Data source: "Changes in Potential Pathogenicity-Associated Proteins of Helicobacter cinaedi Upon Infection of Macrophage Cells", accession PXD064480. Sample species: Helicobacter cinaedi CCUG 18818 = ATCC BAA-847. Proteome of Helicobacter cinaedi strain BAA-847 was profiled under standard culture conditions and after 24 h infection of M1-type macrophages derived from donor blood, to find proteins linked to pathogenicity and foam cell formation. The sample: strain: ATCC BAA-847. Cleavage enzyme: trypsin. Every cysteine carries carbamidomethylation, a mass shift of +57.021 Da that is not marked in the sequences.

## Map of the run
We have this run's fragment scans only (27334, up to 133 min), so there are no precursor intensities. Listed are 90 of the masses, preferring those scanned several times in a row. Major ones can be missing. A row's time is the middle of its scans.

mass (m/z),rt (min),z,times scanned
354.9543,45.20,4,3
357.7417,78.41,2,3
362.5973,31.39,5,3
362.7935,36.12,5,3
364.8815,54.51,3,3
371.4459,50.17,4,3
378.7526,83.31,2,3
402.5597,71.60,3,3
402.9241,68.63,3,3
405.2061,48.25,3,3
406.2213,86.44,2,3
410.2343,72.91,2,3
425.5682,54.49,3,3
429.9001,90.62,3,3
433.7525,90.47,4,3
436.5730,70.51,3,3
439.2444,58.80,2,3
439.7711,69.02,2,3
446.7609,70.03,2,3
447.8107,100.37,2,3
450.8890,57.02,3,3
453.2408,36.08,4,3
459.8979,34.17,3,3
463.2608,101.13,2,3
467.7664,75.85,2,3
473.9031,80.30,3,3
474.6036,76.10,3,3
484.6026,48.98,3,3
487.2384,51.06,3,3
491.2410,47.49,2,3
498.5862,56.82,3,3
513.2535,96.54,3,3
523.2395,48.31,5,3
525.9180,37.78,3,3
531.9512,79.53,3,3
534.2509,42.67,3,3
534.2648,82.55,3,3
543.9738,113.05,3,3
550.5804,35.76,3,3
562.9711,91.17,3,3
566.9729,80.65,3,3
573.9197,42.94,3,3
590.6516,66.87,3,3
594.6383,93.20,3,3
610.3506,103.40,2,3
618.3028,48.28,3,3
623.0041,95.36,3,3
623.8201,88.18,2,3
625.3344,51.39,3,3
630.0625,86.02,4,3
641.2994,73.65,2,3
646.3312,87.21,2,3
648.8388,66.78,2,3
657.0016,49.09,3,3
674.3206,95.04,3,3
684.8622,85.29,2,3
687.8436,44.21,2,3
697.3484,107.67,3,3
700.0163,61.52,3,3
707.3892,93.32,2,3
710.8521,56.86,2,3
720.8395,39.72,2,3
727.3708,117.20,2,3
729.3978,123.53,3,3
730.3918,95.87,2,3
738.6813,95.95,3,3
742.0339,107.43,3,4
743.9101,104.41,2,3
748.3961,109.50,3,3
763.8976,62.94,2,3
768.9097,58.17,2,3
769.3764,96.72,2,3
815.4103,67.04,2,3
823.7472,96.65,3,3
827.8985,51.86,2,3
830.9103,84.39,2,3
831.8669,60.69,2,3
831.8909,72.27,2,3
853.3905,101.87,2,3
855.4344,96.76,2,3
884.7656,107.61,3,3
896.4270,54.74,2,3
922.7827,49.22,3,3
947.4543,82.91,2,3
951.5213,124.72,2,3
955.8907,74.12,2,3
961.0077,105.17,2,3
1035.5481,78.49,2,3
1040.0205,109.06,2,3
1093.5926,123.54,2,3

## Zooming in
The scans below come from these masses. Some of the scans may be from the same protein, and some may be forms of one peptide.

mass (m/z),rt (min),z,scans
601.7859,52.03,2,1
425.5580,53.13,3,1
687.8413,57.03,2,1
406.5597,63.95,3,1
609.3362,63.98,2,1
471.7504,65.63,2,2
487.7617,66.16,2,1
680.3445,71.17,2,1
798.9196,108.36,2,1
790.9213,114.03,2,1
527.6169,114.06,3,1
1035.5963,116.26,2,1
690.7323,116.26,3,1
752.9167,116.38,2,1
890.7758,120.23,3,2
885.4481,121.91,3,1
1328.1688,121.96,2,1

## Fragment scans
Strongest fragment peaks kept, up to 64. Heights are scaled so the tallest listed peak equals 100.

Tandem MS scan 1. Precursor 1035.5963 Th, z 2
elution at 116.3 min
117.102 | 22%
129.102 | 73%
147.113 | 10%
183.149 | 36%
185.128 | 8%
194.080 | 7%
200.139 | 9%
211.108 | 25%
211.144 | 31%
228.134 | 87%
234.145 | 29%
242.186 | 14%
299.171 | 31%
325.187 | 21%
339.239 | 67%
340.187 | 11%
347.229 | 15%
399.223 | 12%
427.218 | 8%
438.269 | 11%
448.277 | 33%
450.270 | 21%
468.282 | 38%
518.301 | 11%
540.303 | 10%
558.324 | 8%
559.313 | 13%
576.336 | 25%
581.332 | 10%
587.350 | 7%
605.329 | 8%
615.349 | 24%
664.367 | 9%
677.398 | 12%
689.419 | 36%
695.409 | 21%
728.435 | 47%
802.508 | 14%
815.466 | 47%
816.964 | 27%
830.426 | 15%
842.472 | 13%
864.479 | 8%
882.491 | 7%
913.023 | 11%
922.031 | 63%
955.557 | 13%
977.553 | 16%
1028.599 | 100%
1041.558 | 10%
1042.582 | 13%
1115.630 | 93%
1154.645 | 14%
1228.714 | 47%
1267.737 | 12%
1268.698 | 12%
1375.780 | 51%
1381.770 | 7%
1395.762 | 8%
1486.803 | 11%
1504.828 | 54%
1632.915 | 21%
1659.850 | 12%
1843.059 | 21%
Marked peaks: [(129.10, "y1-H2O"), (147.11, "y1"), (183.15, "int(PL-CO)"), (200.14, "a2"), (211.11, "b2-NH3"), (211.14, "int(PL)"), (228.13, "b2"), (234.15, "y2"), (242.19, "int(LK)"), (325.19, "b3"), (339.24, "int(PLK)"), (340.19, "int(PEI)"), (347.23, "y3"), (427.22, "int(LSPE)"), (438.27, "b4"), (448.28, "y4"), (468.28, "int(PLKE)"), (558.32, "y10++"), (559.31, "y5-NH3"), (576.34, "y5"), (581.33, "int(PEILQ)"), (615.35, "int(PLKEF)"), (677.40, "b6-H2O"), (689.42, "y6"), (695.41, "b6"), (728.44, "int(PLKEFL)"), (802.51, "y7"), (816.96, "y14++"), (842.47, "b7"), (913.02, "y16-H2O++"), (922.03, "y16++"), (955.56, "b8"), (977.55, "y17-NH3++"), (1028.60, "y9"), (1115.63, "y10"), (1228.71, "y11"), (1268.70, "b11"), (1375.78, "y12"), (1381.77, "b12"), (1486.80, "y13-H2O"), (1504.83, "y13"), (1632.92, "y14"), (1843.06, "y16")]
Plausible peptides: {"VQPLKEFLSPEILQTLSK": "99%"}

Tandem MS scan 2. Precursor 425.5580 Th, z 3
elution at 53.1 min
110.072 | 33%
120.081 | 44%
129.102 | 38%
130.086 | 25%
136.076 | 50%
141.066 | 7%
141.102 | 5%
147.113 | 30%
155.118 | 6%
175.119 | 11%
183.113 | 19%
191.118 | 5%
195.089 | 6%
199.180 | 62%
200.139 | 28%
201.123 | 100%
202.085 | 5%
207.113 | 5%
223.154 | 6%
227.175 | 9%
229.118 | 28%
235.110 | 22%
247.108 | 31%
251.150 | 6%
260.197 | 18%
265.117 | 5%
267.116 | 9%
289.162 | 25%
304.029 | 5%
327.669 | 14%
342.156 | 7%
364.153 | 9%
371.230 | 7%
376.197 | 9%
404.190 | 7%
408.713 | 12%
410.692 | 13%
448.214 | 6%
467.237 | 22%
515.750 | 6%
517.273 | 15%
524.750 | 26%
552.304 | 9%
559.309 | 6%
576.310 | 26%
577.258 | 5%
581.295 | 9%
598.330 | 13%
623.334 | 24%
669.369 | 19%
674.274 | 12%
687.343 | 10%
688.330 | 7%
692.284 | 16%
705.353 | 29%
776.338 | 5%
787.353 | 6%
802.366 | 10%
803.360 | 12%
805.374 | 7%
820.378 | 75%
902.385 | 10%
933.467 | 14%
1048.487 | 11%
Marked peaks: [(129.10, "y1-H2O"), (130.09, "y1-NH3"), (147.11, "y1"), (199.18, "a2"), (227.18, "b2"), (410.69, "y7++"), (467.24, "y8++"), (515.75, "y9-H2O++"), (524.75, "y9++"), (552.30, "b5-H2O"), (576.31, "y5"), (581.30, "y10++"), (687.34, "y6-H2O"), (688.33, "y6-NH3"), (705.35, "y6"), (802.37, "y7-H2O"), (803.36, "y7-NH3"), (820.38, "y7"), (933.47, "y8"), (1048.49, "y9")]
Plausible peptides: {"LLDLDETRGDK": "99%"}

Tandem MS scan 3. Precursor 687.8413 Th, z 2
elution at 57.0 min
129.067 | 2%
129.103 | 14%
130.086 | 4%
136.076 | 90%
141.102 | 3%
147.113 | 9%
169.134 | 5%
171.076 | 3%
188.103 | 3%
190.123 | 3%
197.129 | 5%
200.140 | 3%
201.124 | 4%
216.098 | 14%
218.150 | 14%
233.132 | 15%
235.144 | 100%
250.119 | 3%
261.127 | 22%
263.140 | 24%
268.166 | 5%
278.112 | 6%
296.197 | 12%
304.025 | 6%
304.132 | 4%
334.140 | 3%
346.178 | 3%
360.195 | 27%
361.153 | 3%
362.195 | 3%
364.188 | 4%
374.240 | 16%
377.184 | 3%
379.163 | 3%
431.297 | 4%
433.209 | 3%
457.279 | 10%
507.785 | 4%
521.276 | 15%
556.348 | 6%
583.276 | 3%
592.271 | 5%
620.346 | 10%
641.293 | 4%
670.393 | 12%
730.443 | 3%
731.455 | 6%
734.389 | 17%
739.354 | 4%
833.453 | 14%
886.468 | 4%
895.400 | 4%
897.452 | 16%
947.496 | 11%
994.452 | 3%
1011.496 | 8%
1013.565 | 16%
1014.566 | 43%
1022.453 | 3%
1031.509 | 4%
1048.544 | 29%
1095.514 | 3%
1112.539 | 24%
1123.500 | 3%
Marked peaks: [(129.10, "y1-H2O"), (130.09, "y1-NH3"), (136.08, "Y immonium"), (147.11, "y1"), (188.10, "int(TN-CO)"), (200.14, "y2-H2O"), (201.12, "y2-NH3"), (216.10, "int(TN)"), (218.15, "y2"), (235.14, "a2"), (250.12, "int(NY-CO)"), (263.14, "b2"), (278.11, "int(NY)"), (304.13, "int(VM[+15.9949]G)"), (346.18, "b3-H2O"), (361.15, "int(NVM[+15.9949])"), (364.19, "b3"), (374.24, "y4"), (377.18, "int(YNV)"), (379.16, "int(TNY)"), (457.28, "y5-CH4SO"), (521.28, "y5"), (556.35, "y6-CH4SO"), (620.35, "y6"), (641.29, "b5"), (670.39, "y7-CH4SO"), (734.39, "y7"), (833.45, "y8-CH4SO"), (897.45, "y8"), (947.50, "y9-CH4SO"), (1011.50, "y9"), (1048.54, "y10-CH4SO"), (1095.51, "y10-NH3"), (1112.54, "y10")]
Plausible peptides: {"YVTNYNVM[+15.9949]GVAK": "99%"}
Probable co-eluting peptide: M[+15.9949]LVPADGIEGVKK, 2+, precursor 686.88. Ions: b2 261.13, b3 360.20, y4 431.30, y7 730.44, y10 1013.57

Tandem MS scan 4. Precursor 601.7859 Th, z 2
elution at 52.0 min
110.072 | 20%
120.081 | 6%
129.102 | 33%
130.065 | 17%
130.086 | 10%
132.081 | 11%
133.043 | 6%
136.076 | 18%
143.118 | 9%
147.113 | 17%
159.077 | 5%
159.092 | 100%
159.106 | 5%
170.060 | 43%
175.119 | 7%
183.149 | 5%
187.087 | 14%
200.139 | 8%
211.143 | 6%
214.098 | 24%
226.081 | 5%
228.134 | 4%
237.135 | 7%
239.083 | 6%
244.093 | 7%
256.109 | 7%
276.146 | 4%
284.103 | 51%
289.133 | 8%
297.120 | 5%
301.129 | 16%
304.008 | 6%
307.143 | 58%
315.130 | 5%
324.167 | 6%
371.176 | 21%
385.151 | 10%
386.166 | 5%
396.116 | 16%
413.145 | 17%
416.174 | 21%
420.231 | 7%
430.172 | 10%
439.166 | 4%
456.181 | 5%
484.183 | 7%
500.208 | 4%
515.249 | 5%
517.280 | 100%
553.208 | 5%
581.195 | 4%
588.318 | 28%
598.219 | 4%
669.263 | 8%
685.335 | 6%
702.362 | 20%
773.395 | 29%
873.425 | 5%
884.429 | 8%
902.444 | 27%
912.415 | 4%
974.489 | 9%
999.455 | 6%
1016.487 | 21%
Marked peaks: [(129.10, "y1-H2O"), (130.09, "y1-NH3"), (133.04, "C(cam) immonium"), (147.11, "y1"), (159.09, "W immonium"), (183.15, "int(PL-CO)"), (211.14, "int(PL)"), (226.08, "int(NE-H2O)"), (244.09, "int(NE)"), (284.10, "b2-NH3"), (289.13, "y2-H2O"), (297.12, "int(NEA-H2O)"), (301.13, "b2"), (307.14, "y2"), (315.13, "int(NEA)"), (371.18, "int(PLC)"), (386.17, "int(EANA)"), (413.15, "b3-NH3"), (420.23, "y3"), (430.17, "b3"), (484.18, "b4-NH3"), (517.28, "y4"), (588.32, "y5"), (598.22, "b5-NH3"), (669.26, "b6-NH3"), (685.34, "y6-NH3"), (702.36, "y6"), (773.40, "y7"), (884.43, "y8-H2O"), (902.44, "y8"), (999.46, "y9-NH3"), (1016.49, "y9")]
Plausible peptides: {"WNEANAPLCK": "99%"}

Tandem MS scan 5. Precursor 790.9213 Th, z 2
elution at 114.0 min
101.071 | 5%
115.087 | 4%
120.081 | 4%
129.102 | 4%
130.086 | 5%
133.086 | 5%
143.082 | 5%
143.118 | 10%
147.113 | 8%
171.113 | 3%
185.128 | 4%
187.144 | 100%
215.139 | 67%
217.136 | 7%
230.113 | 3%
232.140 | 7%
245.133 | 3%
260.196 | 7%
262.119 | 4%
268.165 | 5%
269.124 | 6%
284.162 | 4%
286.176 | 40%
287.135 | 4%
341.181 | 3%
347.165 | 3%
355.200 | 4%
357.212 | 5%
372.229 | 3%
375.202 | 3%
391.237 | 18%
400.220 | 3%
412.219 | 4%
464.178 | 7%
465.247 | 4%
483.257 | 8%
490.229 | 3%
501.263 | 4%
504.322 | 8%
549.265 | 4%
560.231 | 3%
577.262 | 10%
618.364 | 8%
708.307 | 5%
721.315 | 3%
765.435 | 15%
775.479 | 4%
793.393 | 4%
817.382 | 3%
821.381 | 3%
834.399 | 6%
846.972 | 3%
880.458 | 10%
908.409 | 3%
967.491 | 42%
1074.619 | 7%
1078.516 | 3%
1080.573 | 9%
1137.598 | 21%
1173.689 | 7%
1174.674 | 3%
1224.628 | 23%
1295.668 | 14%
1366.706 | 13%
Marked peaks: [(115.09, "int(AA-CO)"), (120.08, "F immonium"), (129.10, "y1-H2O"), (130.09, "y1-NH3"), (143.08, "int(AA)"), (143.12, "int(GI-CO)"), (147.11, "y1"), (171.11, "int(GI)"), (185.13, "int(LA)"), (187.14, "a2"), (215.14, "b2"), (217.14, "int(IM-CO)"), (230.11, "int(AAS)"), (245.13, "int(IM)"), (260.20, "y2"), (262.12, "int(FN)"), (268.17, "b3-H2O"), (286.18, "b3"), (287.14, "int(AASG)"), (357.21, "b4"), (375.20, "int(FNI)"), (391.24, "y3"), (464.18, "int(SDFN)"), (483.26, "b6-H2O"), (490.23, "int(DFNI)"), (501.26, "b6"), (504.32, "y4"), (618.36, "y5"), (765.44, "y6"), (880.46, "y7"), (967.49, "y8"), (1080.57, "y9"), (1137.60, "y10"), (1224.63, "y11"), (1295.67, "y12"), (1366.71, "y13")]
Plausible peptides: {"TLAASGISDFNIMLK": "99%"}

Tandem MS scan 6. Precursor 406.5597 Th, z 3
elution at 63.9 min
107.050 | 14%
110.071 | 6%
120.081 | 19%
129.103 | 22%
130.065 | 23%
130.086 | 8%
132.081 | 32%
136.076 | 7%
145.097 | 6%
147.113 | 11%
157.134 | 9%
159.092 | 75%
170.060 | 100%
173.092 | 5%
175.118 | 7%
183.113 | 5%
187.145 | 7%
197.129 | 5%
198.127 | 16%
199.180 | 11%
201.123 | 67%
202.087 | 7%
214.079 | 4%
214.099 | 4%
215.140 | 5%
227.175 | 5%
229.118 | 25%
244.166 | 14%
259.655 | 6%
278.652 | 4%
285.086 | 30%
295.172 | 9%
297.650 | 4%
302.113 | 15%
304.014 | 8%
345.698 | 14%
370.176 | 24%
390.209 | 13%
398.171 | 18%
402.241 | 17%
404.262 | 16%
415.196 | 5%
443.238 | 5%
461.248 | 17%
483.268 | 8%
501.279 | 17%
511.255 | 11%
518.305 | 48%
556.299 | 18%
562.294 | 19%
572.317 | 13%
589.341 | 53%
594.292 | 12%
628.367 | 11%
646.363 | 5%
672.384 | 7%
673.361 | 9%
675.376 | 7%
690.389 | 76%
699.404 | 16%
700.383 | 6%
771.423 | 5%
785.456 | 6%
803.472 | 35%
Marked peaks: [(129.10, "y1-H2O"), (130.09, "y1-NH3"), (147.11, "y1"), (159.09, "W immonium"), (259.66, "y4++"), (295.17, "y5++"), (302.11, "b2"), (345.70, "y6++"), (402.24, "y7++"), (404.26, "y3"), (415.20, "b3"), (443.24, "int(ANTR)"), (501.28, "y4-NH3"), (518.31, "y4"), (572.32, "y5-NH3"), (589.34, "y5"), (672.38, "y6-H2O"), (673.36, "y6-NH3"), (690.39, "y6"), (785.46, "y7-H2O"), (803.47, "y7")]
Plausible peptides: {"WDILTANTRK": "99%"}

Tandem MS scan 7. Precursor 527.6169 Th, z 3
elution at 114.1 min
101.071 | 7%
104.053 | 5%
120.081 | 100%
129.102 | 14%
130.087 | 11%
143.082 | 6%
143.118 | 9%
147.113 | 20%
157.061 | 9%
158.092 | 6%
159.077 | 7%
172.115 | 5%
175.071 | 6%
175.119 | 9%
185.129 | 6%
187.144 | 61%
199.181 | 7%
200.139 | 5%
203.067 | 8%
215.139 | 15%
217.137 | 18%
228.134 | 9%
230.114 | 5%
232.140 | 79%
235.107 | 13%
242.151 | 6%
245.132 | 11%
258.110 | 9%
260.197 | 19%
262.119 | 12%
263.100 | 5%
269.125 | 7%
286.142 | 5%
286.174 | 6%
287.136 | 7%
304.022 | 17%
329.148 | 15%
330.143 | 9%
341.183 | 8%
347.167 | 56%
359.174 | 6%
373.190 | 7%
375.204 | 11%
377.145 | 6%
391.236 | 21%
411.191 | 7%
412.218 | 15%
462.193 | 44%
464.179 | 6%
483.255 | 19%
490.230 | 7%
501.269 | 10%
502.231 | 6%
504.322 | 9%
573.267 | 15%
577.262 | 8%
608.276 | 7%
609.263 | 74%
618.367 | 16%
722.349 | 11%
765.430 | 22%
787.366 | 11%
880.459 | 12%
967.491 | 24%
The same neutral mass as scan 5, in a different charge state and at about the same time. The peaks in common include scan 5's y1, y2, y3, y4, y5, y6, y7 and y8.
Marked peaks: [(104.05, "M immonium"), (120.08, "F immonium"), (129.10, "y1-H2O"), (130.09, "y1-NH3"), (147.11, "y1"), (187.14, "a2"), (215.14, "b2"), (230.11, "int(AAS)"), (260.20, "y2"), (286.17, "b3"), (287.14, "int(AASG)"), (359.17, "int(NIM)"), (375.20, "int(FNI)"), (377.15, "int(DFN)"), (391.24, "y3"), (464.18, "int(SDFN)"), (483.26, "b6-H2O"), (490.23, "int(DFNI)"), (501.27, "b6"), (504.32, "y4"), (618.37, "y5"), (765.43, "y6"), (880.46, "y7"), (967.49, "y8")]
Plausible peptides: {"TLAASGISDFNIMLK": "99%"}
Probable co-eluting peptide: MLQEAVDALFDNGR, 3+, precursor 526.92. Ions: y1 175.12, y2 232.14, b2 245.13, b3 373.19, b4 502.23, b5 573.27, y5 608.28, b7 787.37

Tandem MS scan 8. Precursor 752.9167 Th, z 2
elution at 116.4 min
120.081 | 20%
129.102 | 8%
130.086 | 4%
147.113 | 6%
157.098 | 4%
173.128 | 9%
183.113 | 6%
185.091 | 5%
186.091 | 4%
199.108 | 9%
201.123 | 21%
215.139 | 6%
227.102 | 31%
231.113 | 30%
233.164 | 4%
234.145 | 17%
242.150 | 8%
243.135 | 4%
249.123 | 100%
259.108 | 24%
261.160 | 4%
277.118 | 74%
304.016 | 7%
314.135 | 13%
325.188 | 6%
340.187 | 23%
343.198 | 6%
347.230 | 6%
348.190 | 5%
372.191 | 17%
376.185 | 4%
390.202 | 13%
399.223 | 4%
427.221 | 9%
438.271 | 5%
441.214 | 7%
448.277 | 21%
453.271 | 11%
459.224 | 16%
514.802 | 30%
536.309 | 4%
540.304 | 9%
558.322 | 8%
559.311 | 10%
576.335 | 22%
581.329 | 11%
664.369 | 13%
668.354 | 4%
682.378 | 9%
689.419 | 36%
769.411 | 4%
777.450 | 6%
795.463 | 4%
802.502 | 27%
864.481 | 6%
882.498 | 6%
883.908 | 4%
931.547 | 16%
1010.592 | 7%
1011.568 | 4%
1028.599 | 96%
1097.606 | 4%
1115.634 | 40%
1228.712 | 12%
Relative to scan 1, this peptide measures about 565.36 Da lighter. Recurring here: scan 1's y4, y5, y6, y7, y9, y10, y10++ and y11. Moved by the same mass: scan 1's b7 to 277.12 (b2 here), b8 to 390.20 (b3 here).
Marked peaks: [(120.08, "F immonium"), (129.10, "y1-H2O"), (130.09, "y1-NH3"), (147.11, "y1"), (157.10, "int(SP-CO)"), (173.13, "int(LS-CO)"), (183.11, "int(LS-H2O)"), (185.09, "int(SP)"), (199.11, "int(PE-CO)"), (201.12, "int(LS)"), (215.14, "int(TL)"), (227.10, "int(PE)"), (233.16, "int(FL-CO)"), (234.15, "y2"), (242.15, "int(LQ)"), (243.14, "int(EI)"), (249.12, "a2"), (259.11, "b2-H2O"), (261.16, "int(FL)"), (277.12, "b2"), (314.14, "int(SPE)"), (325.19, "int(LQT-H2O)"), (340.19, "int(PEI)"), (343.20, "int(LQT)"), (347.23, "y3"), (348.19, "int(FLS)"), (372.19, "b3-H2O"), (390.20, "b3"), (427.22, "int(LSPE)"), (448.28, "y4"), (453.27, "int(PEIL)"), (459.22, "b4-H2O"), (514.80, "y9++"), (558.32, "y10++"), (559.31, "y5-NH3"), (576.34, "y5"), (581.33, "int(PEILQ)"), (682.38, "int(PEILQT)"), (689.42, "y6"), (802.50, "y7"), (931.55, "y8"), (1010.59, "y9-H2O"), (1011.57, "y9-NH3"), (1028.60, "y9"), (1115.63, "y10"), (1228.71, "y11")]
Plausible peptides: {"EFLSPEILQTLSK": "99%"}

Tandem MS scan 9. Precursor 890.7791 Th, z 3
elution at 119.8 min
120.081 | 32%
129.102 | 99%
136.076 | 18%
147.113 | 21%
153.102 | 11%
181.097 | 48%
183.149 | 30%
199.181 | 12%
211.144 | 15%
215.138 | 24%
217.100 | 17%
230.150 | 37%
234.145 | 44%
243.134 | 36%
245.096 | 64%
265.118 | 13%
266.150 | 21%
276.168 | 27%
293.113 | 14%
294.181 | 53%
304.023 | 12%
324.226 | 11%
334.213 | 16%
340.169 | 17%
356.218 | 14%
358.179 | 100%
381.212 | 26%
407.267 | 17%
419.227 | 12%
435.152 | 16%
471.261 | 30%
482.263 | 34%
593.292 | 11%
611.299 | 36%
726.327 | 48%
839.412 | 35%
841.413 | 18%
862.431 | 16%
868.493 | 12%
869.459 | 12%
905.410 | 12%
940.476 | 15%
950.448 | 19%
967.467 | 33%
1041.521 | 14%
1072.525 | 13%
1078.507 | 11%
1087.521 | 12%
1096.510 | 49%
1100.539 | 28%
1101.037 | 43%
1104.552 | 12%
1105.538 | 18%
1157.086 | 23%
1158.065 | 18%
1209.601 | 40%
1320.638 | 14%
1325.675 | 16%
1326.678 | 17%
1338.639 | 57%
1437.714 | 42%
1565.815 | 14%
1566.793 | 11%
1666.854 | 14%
Marked peaks: [(120.08, "F immonium"), (129.10, "y1-H2O"), (147.11, "y1"), (181.10, "b2-CH4SO"), (183.15, "int(PI-CO)"), (211.14, "int(PI)"), (215.14, "int(EL-CO)"), (217.10, "a2"), (230.15, "int(TK)"), (234.15, "y2"), (243.13, "int(EL)"), (245.10, "b2"), (294.18, "b3-CH4SO"), (324.23, "int(PIL)"), (340.17, "b3-H2O"), (358.18, "b3"), (381.21, "y3"), (407.27, "b4-CH4SO"), (435.15, "int(GFDD)"), (471.26, "b4"), (482.26, "y4"), (593.29, "y5-H2O"), (611.30, "y5"), (726.33, "y6"), (839.41, "y7"), (841.41, "b8-CH4SO"), (905.41, "b8"), (940.48, "b9-CH4SO"), (950.45, "y8-NH3"), (967.47, "y8"), (1041.52, "b10-CH4SO"), (1078.51, "y9-H2O"), (1087.52, "b10-H2O"), (1096.51, "y9"), (1100.54, "y19++"), (1101.04, "y19++ iso1"), (1105.54, "b10"), (1157.09, "y20++"), (1209.60, "y10"), (1320.64, "y11-H2O"), (1338.64, "y11"), (1437.71, "y12"), (1565.82, "y13"), (1666.85, "y14")]
Plausible peptides: {"M[+15.9949]PILGFDDVTKVELEQIDETFSK": "99%"}

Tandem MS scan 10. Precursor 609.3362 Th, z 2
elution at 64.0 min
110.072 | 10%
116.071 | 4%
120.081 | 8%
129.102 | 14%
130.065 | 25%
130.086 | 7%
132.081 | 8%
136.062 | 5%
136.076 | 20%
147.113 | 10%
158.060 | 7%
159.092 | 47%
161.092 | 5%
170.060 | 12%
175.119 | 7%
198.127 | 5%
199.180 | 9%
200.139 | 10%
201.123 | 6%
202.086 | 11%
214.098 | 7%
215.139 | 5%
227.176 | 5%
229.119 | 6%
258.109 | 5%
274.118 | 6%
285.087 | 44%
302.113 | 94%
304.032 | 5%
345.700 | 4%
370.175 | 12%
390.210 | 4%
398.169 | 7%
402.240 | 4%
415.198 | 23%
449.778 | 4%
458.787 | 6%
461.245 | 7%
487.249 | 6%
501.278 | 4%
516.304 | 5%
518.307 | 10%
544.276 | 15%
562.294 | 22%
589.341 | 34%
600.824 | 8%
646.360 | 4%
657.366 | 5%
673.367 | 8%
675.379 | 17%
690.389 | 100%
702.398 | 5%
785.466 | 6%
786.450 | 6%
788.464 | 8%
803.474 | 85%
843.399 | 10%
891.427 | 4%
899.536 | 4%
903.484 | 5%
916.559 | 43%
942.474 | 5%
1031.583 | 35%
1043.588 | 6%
Same neutral mass as scan 6, in a different charge state and at about the same time. The peaks in common include that scan's b3, y1, y4, y5, y6, y6++, y7 and y7++.
Marked peaks: [(129.10, "y1-H2O"), (130.09, "y1-NH3"), (147.11, "y1"), (159.09, "W immonium"), (199.18, "int(IL-CO)"), (201.12, "int(DI-CO)"), (215.14, "int(LT)"), (227.18, "int(IL)"), (229.12, "int(DI)"), (274.12, "a2"), (302.11, "b2"), (345.70, "y6++"), (402.24, "y7++"), (415.20, "b3"), (449.78, "y8-H2O++"), (458.79, "y8++"), (501.28, "y4-NH3"), (518.31, "y4"), (589.34, "y5"), (600.82, "p-NH3++"), (673.37, "y6-NH3"), (690.39, "y6"), (785.47, "y7-H2O"), (786.45, "y7-NH3"), (803.47, "y7"), (899.54, "y8-NH3"), (916.56, "y8"), (1031.58, "y9")]
Plausible peptides: {"WDILTANTRK": "99%"}

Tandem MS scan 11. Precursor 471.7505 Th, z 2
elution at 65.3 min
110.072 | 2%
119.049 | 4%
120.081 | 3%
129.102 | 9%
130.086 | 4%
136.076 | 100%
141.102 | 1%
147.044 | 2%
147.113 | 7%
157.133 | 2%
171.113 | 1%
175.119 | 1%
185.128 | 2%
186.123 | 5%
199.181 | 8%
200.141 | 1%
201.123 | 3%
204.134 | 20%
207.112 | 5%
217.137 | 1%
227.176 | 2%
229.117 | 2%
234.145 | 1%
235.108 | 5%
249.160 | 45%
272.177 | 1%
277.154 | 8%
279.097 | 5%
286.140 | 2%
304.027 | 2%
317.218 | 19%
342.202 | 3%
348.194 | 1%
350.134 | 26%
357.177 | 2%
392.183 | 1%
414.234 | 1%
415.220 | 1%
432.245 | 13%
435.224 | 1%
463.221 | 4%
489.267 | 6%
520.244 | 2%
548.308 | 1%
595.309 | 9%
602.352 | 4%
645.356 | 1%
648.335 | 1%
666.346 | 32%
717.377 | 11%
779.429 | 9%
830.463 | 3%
Marked peaks: [(129.10, "y1-H2O"), (130.09, "y1-NH3"), (136.08, "Y immonium"), (147.11, "y1"), (157.13, "int(LA-CO)"), (171.11, "int(LG)"), (185.13, "int(LA)"), (186.12, "y2-H2O"), (201.12, "int(DL-CO)"), (204.13, "y2"), (207.11, "int(AY-CO)"), (229.12, "int(DL)"), (235.11, "int(AY)"), (249.16, "a2"), (277.15, "b2"), (279.10, "int(YD)"), (286.14, "int(DLG)"), (317.22, "y3"), (348.19, "b3"), (350.13, "int(AYD)"), (392.18, "int(YDL)"), (414.23, "y4-H2O"), (415.22, "y4-NH3"), (432.25, "y4"), (463.22, "int(LAYD)"), (595.31, "y5"), (648.34, "y6-H2O"), (666.35, "y6"), (779.43, "y7")]
Plausible peptides: {"YLAYDLGK": "99%"}
Probable co-eluting peptide: LLDLGPTSK, 2+, precursor 472.28. Ions: b2 227.18, y2 234.15, b3 342.20, y5 489.27, y6 602.35, y7 717.38, y8 830.46

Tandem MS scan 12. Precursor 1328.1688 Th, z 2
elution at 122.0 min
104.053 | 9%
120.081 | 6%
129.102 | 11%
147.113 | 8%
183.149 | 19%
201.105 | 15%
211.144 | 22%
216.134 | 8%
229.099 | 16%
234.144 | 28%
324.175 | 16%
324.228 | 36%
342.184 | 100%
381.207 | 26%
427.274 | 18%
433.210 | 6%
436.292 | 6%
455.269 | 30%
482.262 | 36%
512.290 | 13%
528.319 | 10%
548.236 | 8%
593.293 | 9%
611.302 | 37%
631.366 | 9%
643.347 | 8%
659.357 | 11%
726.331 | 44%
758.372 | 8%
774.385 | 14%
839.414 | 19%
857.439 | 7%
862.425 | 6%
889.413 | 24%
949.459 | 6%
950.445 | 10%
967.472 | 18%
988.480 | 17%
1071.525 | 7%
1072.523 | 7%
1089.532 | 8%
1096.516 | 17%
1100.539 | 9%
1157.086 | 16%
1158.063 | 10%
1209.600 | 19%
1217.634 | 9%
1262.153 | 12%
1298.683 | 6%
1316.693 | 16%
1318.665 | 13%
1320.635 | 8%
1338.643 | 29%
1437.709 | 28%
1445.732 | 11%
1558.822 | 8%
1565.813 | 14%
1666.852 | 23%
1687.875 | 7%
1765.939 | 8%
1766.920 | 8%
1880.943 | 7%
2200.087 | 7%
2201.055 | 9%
Marked peaks: [(104.05, "M immonium"), (120.08, "F immonium"), (129.10, "y1-H2O"), (147.11, "y1"), (183.15, "int(PI-CO)"), (201.11, "a2"), (211.14, "int(PI)"), (216.13, "y2-H2O"), (229.10, "b2"), (234.14, "y2"), (324.18, "b3-H2O"), (324.23, "int(PIL)"), (342.18, "b3"), (427.27, "a4"), (433.21, "int(LGFD)"), (455.27, "b4"), (482.26, "y4"), (512.29, "b5"), (528.32, "int(PILGF)"), (593.29, "y5-H2O"), (611.30, "y5"), (631.37, "a6"), (643.35, "int(PILGFD)"), (659.36, "b6"), (726.33, "y6"), (774.39, "b7"), (839.41, "y7"), (889.41, "b8"), (949.46, "y8-H2O"), (950.45, "y8-NH3"), (967.47, "y8"), (988.48, "b9"), (1071.53, "b10-H2O"), (1072.52, "b10-H2O iso1"), (1089.53, "b10"), (1096.52, "y9"), (1100.54, "y19++"), (1157.09, "y20++"), (1209.60, "y10"), (1217.63, "b11"), (1262.15, "y22++"), (1298.68, "b12-H2O"), (1316.69, "b12"), (1318.67, "p-H2O++"), (1320.64, "y11-H2O"), (1338.64, "y11"), (1437.71, "y12"), (1445.73, "b13"), (1558.82, "b14"), (1565.81, "y13"), (1666.85, "y14"), (1687.88, "b15"), (1765.94, "y15"), (1880.94, "y16"), (2200.09, "y19")]
Plausible peptides: {"MPILGFDDVTKVELEQIDETFSK at M+1": "99%"}

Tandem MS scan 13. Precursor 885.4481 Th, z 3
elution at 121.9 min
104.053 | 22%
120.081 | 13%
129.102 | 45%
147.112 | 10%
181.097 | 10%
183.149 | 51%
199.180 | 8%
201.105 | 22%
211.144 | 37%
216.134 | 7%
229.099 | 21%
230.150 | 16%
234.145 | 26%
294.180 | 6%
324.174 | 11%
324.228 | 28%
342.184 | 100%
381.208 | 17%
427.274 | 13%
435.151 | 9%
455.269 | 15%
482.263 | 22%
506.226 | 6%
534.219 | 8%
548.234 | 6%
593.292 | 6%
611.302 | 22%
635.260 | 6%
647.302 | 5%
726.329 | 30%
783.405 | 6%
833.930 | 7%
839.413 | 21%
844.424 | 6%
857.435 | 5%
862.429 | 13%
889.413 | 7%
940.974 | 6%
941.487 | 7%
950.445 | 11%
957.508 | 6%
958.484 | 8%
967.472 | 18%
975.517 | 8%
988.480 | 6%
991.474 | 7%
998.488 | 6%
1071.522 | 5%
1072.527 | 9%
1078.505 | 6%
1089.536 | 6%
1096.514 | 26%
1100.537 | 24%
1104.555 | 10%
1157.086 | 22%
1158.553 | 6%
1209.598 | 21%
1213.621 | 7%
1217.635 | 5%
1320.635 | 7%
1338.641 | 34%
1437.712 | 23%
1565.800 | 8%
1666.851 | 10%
Against scan 9, the neutral mass is about 15.99 Da lighter. Recurring here: that scan's y9, y10, y11, y12, y13, y14, y19++ and y20++. Moved by the same mass: scan 9's b2 to 229.10, b3 to 342.18, b4 to 455.27, b8 to 889.41, b10 to 1089.54.
Marked peaks: [(104.05, "M immonium"), (120.08, "F immonium"), (129.10, "y1-H2O"), (147.11, "y1"), (183.15, "int(PI-CO)"), (201.11, "a2"), (211.14, "int(PI)"), (216.13, "y2-H2O"), (229.10, "b2"), (230.15, "int(TK)"), (234.15, "y2"), (324.17, "b3-H2O"), (324.23, "int(PIL)"), (342.18, "b3"), (427.27, "a4"), (435.15, "int(GFDD)"), (455.27, "b4"), (482.26, "y4"), (593.29, "y5-H2O"), (611.30, "y5"), (726.33, "y6"), (783.41, "y13++"), (833.93, "y14++"), (839.41, "y7"), (889.41, "b8"), (940.97, "y16++"), (950.45, "y8-NH3"), (967.47, "y8"), (988.48, "b9"), (998.49, "y17++"), (1071.52, "b10-H2O"), (1078.51, "y9-H2O"), (1089.54, "b10"), (1096.51, "y9"), (1100.54, "y19++"), (1157.09, "y20++"), (1209.60, "y10"), (1213.62, "y21++"), (1320.64, "y11-H2O"), (1338.64, "y11"), (1437.71, "y12"), (1565.80, "y13"), (1666.85, "y14")]
Plausible peptides: {"MPILGFDDVTKVELEQIDETFSK": "99%"}

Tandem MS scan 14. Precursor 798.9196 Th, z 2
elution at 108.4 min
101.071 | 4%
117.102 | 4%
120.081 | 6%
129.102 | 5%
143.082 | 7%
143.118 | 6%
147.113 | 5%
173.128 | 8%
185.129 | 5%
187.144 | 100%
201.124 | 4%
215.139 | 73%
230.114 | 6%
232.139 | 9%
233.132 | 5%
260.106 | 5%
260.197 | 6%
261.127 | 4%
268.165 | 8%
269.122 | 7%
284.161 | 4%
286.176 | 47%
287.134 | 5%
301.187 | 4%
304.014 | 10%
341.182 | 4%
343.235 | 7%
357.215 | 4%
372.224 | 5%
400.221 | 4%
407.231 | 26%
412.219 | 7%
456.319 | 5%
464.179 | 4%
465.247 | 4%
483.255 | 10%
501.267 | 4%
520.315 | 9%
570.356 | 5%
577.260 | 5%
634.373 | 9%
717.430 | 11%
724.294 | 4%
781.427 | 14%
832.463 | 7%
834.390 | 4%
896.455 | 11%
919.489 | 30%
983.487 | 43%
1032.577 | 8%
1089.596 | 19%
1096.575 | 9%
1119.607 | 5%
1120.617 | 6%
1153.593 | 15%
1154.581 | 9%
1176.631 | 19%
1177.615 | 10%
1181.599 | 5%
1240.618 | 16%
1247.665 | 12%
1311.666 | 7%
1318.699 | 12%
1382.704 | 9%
Relative to scan 7, this peptide measures about 16.00 Da heavier. Recurring here: scan 7's b2, b3, b6, y1 and y2. Shifted by that mass: that scan's y3 to 407.23, y4 to 520.32, y6 to 781.43, y7 to 896.46, y8 to 983.49.
Marked peaks: [(120.08, "F immonium"), (129.10, "y1-H2O"), (143.08, "int(AA)"), (147.11, "y1"), (173.13, "int(IS-CO)"), (185.13, "int(LA)"), (187.14, "a2"), (201.12, "int(IS)"), (215.14, "b2"), (230.11, "int(AAS)"), (233.13, "int(IM[+15.9949]-CO)"), (260.20, "y2"), (261.13, "int(IM[+15.9949])"), (268.17, "b3-H2O"), (286.18, "b3"), (287.13, "int(AASG)"), (343.24, "y3-CH4SO"), (357.22, "b4"), (407.23, "y3"), (456.32, "y4-CH4SO"), (464.18, "int(SDFN)"), (483.26, "b6-H2O"), (501.27, "b6"), (520.32, "y4"), (717.43, "y6-CH4SO"), (781.43, "y6"), (832.46, "y7-CH4SO"), (896.46, "y7"), (919.49, "y8-CH4SO"), (983.49, "y8"), (1032.58, "y9-CH4SO"), (1089.60, "y10-CH4SO"), (1096.58, "y9"), (1153.59, "y10"), (1176.63, "y11-CH4SO"), (1240.62, "y11"), (1247.67, "y12-CH4SO"), (1311.67, "y12"), (1318.70, "y13-CH4SO"), (1382.70, "y13")]
Plausible peptides: {"TLAASGISDFNIM[+15.9949]LK": "99%"}

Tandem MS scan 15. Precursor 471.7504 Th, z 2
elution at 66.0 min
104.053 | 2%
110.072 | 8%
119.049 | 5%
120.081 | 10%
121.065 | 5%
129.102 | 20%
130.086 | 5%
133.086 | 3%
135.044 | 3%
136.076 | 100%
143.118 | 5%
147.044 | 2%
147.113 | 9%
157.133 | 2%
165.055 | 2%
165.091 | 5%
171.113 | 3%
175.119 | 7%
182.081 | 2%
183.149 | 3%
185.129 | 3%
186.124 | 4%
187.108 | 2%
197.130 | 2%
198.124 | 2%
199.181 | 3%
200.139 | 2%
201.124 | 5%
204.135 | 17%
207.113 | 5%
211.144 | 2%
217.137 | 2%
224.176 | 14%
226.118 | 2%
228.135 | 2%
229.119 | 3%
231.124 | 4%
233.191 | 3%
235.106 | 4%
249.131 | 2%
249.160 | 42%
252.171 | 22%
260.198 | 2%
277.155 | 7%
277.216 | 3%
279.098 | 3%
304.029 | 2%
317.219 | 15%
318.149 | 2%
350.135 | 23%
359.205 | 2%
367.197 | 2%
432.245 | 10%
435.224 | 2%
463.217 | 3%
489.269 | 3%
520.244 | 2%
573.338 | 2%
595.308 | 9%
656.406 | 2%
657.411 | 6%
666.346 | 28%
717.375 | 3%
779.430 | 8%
The same precursor as scan 11. Shared peaks include that scan's b2, y1, y2, y3, y4, y5, y6 and y7.
Marked peaks: [(129.10, "y1-H2O"), (130.09, "y1-NH3"), (136.08, "Y immonium"), (143.12, "int(LG-CO)"), (147.11, "y1"), (157.13, "int(LA-CO)"), (171.11, "int(LG)"), (185.13, "int(LA)"), (186.12, "y2-H2O"), (187.11, "y2-NH3"), (201.12, "int(DL-CO)"), (204.14, "y2"), (207.11, "int(AY-CO)"), (229.12, "int(DL)"), (235.11, "int(AY)"), (249.16, "a2"), (277.16, "b2"), (279.10, "int(YD)"), (317.22, "y3"), (350.14, "int(AYD)"), (432.25, "y4"), (463.22, "int(LAYD)"), (595.31, "y5"), (666.35, "y6"), (779.43, "y7")]
Plausible peptides: {"YLAYDLGK": "99%"}

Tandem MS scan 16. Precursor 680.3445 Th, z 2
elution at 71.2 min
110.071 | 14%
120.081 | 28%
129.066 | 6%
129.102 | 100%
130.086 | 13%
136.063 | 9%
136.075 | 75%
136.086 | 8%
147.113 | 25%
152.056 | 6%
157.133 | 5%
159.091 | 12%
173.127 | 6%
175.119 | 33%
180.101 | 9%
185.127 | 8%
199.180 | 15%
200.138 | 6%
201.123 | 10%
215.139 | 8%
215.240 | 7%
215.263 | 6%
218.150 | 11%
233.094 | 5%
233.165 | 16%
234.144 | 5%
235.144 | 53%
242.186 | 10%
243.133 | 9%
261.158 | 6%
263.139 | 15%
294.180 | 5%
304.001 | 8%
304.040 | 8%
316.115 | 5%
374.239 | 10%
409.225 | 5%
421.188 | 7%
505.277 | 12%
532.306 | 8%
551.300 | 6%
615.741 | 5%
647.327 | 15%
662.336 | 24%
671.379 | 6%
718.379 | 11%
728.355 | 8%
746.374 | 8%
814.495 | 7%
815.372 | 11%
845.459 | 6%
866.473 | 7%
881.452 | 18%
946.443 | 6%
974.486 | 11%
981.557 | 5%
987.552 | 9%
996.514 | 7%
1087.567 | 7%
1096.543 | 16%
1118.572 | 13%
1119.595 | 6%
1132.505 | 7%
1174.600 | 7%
Marked peaks: [(129.10, "y1-H2O"), (130.09, "y1-NH3"), (136.08, "Y immonium"), (147.11, "y1"), (200.14, "y2-H2O"), (201.12, "y2-NH3"), (218.15, "y2"), (235.14, "a2"), (263.14, "b2"), (374.24, "y4"), (505.28, "y5"), (881.45, "y8"), (1096.54, "y10")]
Plausible peptides: {"YVTNYNVMGVAK at M+1": "99%"}

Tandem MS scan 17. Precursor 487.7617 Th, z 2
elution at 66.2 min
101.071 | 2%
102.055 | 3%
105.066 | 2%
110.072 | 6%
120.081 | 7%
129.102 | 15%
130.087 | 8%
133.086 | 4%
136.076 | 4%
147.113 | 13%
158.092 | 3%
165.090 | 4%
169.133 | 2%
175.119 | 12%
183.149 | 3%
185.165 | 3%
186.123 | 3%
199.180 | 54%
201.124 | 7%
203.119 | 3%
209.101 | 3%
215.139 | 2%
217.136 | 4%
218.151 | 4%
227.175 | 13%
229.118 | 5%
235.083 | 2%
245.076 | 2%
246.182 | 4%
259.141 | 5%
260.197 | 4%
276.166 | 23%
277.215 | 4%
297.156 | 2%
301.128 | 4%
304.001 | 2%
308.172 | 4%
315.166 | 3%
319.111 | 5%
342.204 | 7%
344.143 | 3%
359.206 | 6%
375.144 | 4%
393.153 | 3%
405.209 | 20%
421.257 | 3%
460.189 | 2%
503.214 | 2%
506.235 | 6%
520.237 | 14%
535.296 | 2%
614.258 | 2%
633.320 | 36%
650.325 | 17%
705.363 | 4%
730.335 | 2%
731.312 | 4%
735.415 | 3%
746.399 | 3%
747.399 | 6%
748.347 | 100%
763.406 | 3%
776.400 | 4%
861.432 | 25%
Relative to scan 2, the neutral mass is about 300.14 Da lighter. The peaks in common include that scan's b2. Shifted by that mass: that scan's y5 to 276.17 (y2 here), y6 to 405.21 (y3 here), y7 to 520.24 (y4 here), y8 to 633.32 (y5 here), y9 to 748.35 (y6 here).
Marked peaks: [(102.06, "E immonium"), (158.09, "y1-NH3"), (175.12, "y1"), (199.18, "a2"), (201.12, "int(LD-CO)"), (227.18, "b2"), (229.12, "int(LD)"), (245.08, "int(DE)"), (259.14, "y2-NH3"), (276.17, "y2"), (342.20, "b3"), (344.14, "int(DLD)"), (405.21, "y3"), (503.21, "y4-NH3"), (520.24, "y4"), (633.32, "y5"), (730.34, "y6-H2O"), (748.35, "y6"), (861.43, "y7")]
Plausible peptides: {"LLDLDETR": "99%"}

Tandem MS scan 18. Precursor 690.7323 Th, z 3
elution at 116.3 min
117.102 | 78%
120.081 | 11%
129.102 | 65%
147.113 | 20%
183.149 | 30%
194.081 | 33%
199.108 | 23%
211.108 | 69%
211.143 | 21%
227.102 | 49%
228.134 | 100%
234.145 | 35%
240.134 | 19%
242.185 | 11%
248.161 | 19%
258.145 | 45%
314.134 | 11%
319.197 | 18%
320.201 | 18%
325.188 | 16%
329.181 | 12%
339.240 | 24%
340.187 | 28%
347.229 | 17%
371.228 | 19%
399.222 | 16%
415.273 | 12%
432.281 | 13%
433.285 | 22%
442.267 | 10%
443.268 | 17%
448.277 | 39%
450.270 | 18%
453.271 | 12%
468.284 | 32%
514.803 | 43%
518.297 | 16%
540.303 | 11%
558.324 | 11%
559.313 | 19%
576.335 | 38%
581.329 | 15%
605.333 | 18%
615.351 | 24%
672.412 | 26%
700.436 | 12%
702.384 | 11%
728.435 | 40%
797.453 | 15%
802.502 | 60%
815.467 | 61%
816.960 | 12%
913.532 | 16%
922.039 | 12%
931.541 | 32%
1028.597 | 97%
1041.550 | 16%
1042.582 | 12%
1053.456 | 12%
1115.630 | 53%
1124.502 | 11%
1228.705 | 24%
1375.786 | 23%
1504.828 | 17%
The same neutral mass as scan 1, at another charge and at about the same time. The peaks in common include that scan's y9, y10, y10++, y11, y12, y13, y14++ and y16++.
Marked peaks: [(120.08, "F immonium"), (129.10, "y1-H2O"), (147.11, "y1"), (183.15, "int(PL-CO)"), (199.11, "int(PE-CO)"), (211.11, "b2-NH3"), (211.14, "int(PL)"), (227.10, "int(PE)"), (228.13, "b2"), (234.15, "y2"), (240.13, "int(KE-H2O)"), (242.19, "int(LK)"), (258.15, "int(KE)"), (314.13, "int(SPE)"), (325.19, "b3"), (339.24, "int(PLK)"), (340.19, "int(PEI)"), (347.23, "y3"), (371.23, "int(LKE)"), (448.28, "y4"), (453.27, "int(PEIL)"), (468.28, "int(PLKE)"), (514.80, "y9++"), (518.30, "int(LKEF)"), (558.32, "y10++"), (559.31, "y5-NH3"), (576.34, "y5"), (581.33, "int(PEILQ)"), (615.35, "int(PLKEF)"), (728.44, "int(PLKEFL)"), (802.50, "y7"), (816.96, "y14++"), (913.53, "y8-H2O"), (922.04, "y16++"), (931.54, "y8"), (1028.60, "y9"), (1042.58, "b9"), (1115.63, "y10"), (1228.71, "y11"), (1375.79, "y12"), (1504.83, "y13")]
Plausible peptides: {"VQPLKEFLSPEILQTLSK": "99%"}

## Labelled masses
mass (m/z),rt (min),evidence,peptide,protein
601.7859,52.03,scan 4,WNEANAPLCK,Enoyl-[acyl-carrier-protein] reductase [NADH] (A0AAI8QHU7)
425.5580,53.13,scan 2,LLDLDETRGDK,fliW
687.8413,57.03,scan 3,YVTNYNVM[+15.9949]GVAK,Enoyl-[acyl-carrier-protein] reductase [NADH] (A0AAI8QHU7)
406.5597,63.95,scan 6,WDILTANTRK,Enoyl-[acyl-carrier-protein] reductase [NADH] (A0AAI8QHU7)
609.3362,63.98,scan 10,WDILTANTRK,Enoyl-[acyl-carrier-protein] reductase [NADH] (A0AAI8QHU7)
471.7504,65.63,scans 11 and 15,YLAYDLGK,Enoyl-[acyl-carrier-protein] reductase [NADH] (A0AAI8QHU7)
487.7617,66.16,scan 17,LLDLDETR,fliW
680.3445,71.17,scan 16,YVTNYNVMGVAK at M+1,Enoyl-[acyl-carrier-protein] reductase [NADH] (A0AAI8QHU7)
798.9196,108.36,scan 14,TLAASGISDFNIM[+15.9949]LK,Enoyl-[acyl-carrier-protein] reductase [NADH] (A0AAI8QHU7)
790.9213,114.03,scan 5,TLAASGISDFNIMLK,Enoyl-[acyl-carrier-protein] reductase [NADH] (A0AAI8QHU7)
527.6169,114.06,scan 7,TLAASGISDFNIMLK,Enoyl-[acyl-carrier-protein] reductase [NADH] (A0AAI8QHU7)
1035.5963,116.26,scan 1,VQPLKEFLSPEILQTLSK,fliW
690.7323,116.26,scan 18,VQPLKEFLSPEILQTLSK,fliW
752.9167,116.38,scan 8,EFLSPEILQTLSK,fliW
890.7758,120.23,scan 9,M[+15.9949]PILGFDDVTKVELEQIDETFSK,fliW
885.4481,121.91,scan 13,MPILGFDDVTKVELEQIDETFSK,fliW
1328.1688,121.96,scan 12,MPILGFDDVTKVELEQIDETFSK at M+1,fliW

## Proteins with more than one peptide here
- Scans 1, 2, 8, 9, 12, 13, 17 and 18: 5 peptides of Flagellar assembly factor FliW (fliW, A0AAI8MLI6). These scans cover residues 7-29, 63-73 and 123-140 of its 140 residues.
- Scans 3, 4, 5, 6, 7, 10, 11, 14, 15 and 16: 5 peptides of Enoyl-[acyl-carrier-protein] reductase [NADH] (HCBAA847_2187, A0AAI8QHU7). These scans cover residues 151-162, 171-178, 193-217 and 269-278 of its 278 residues.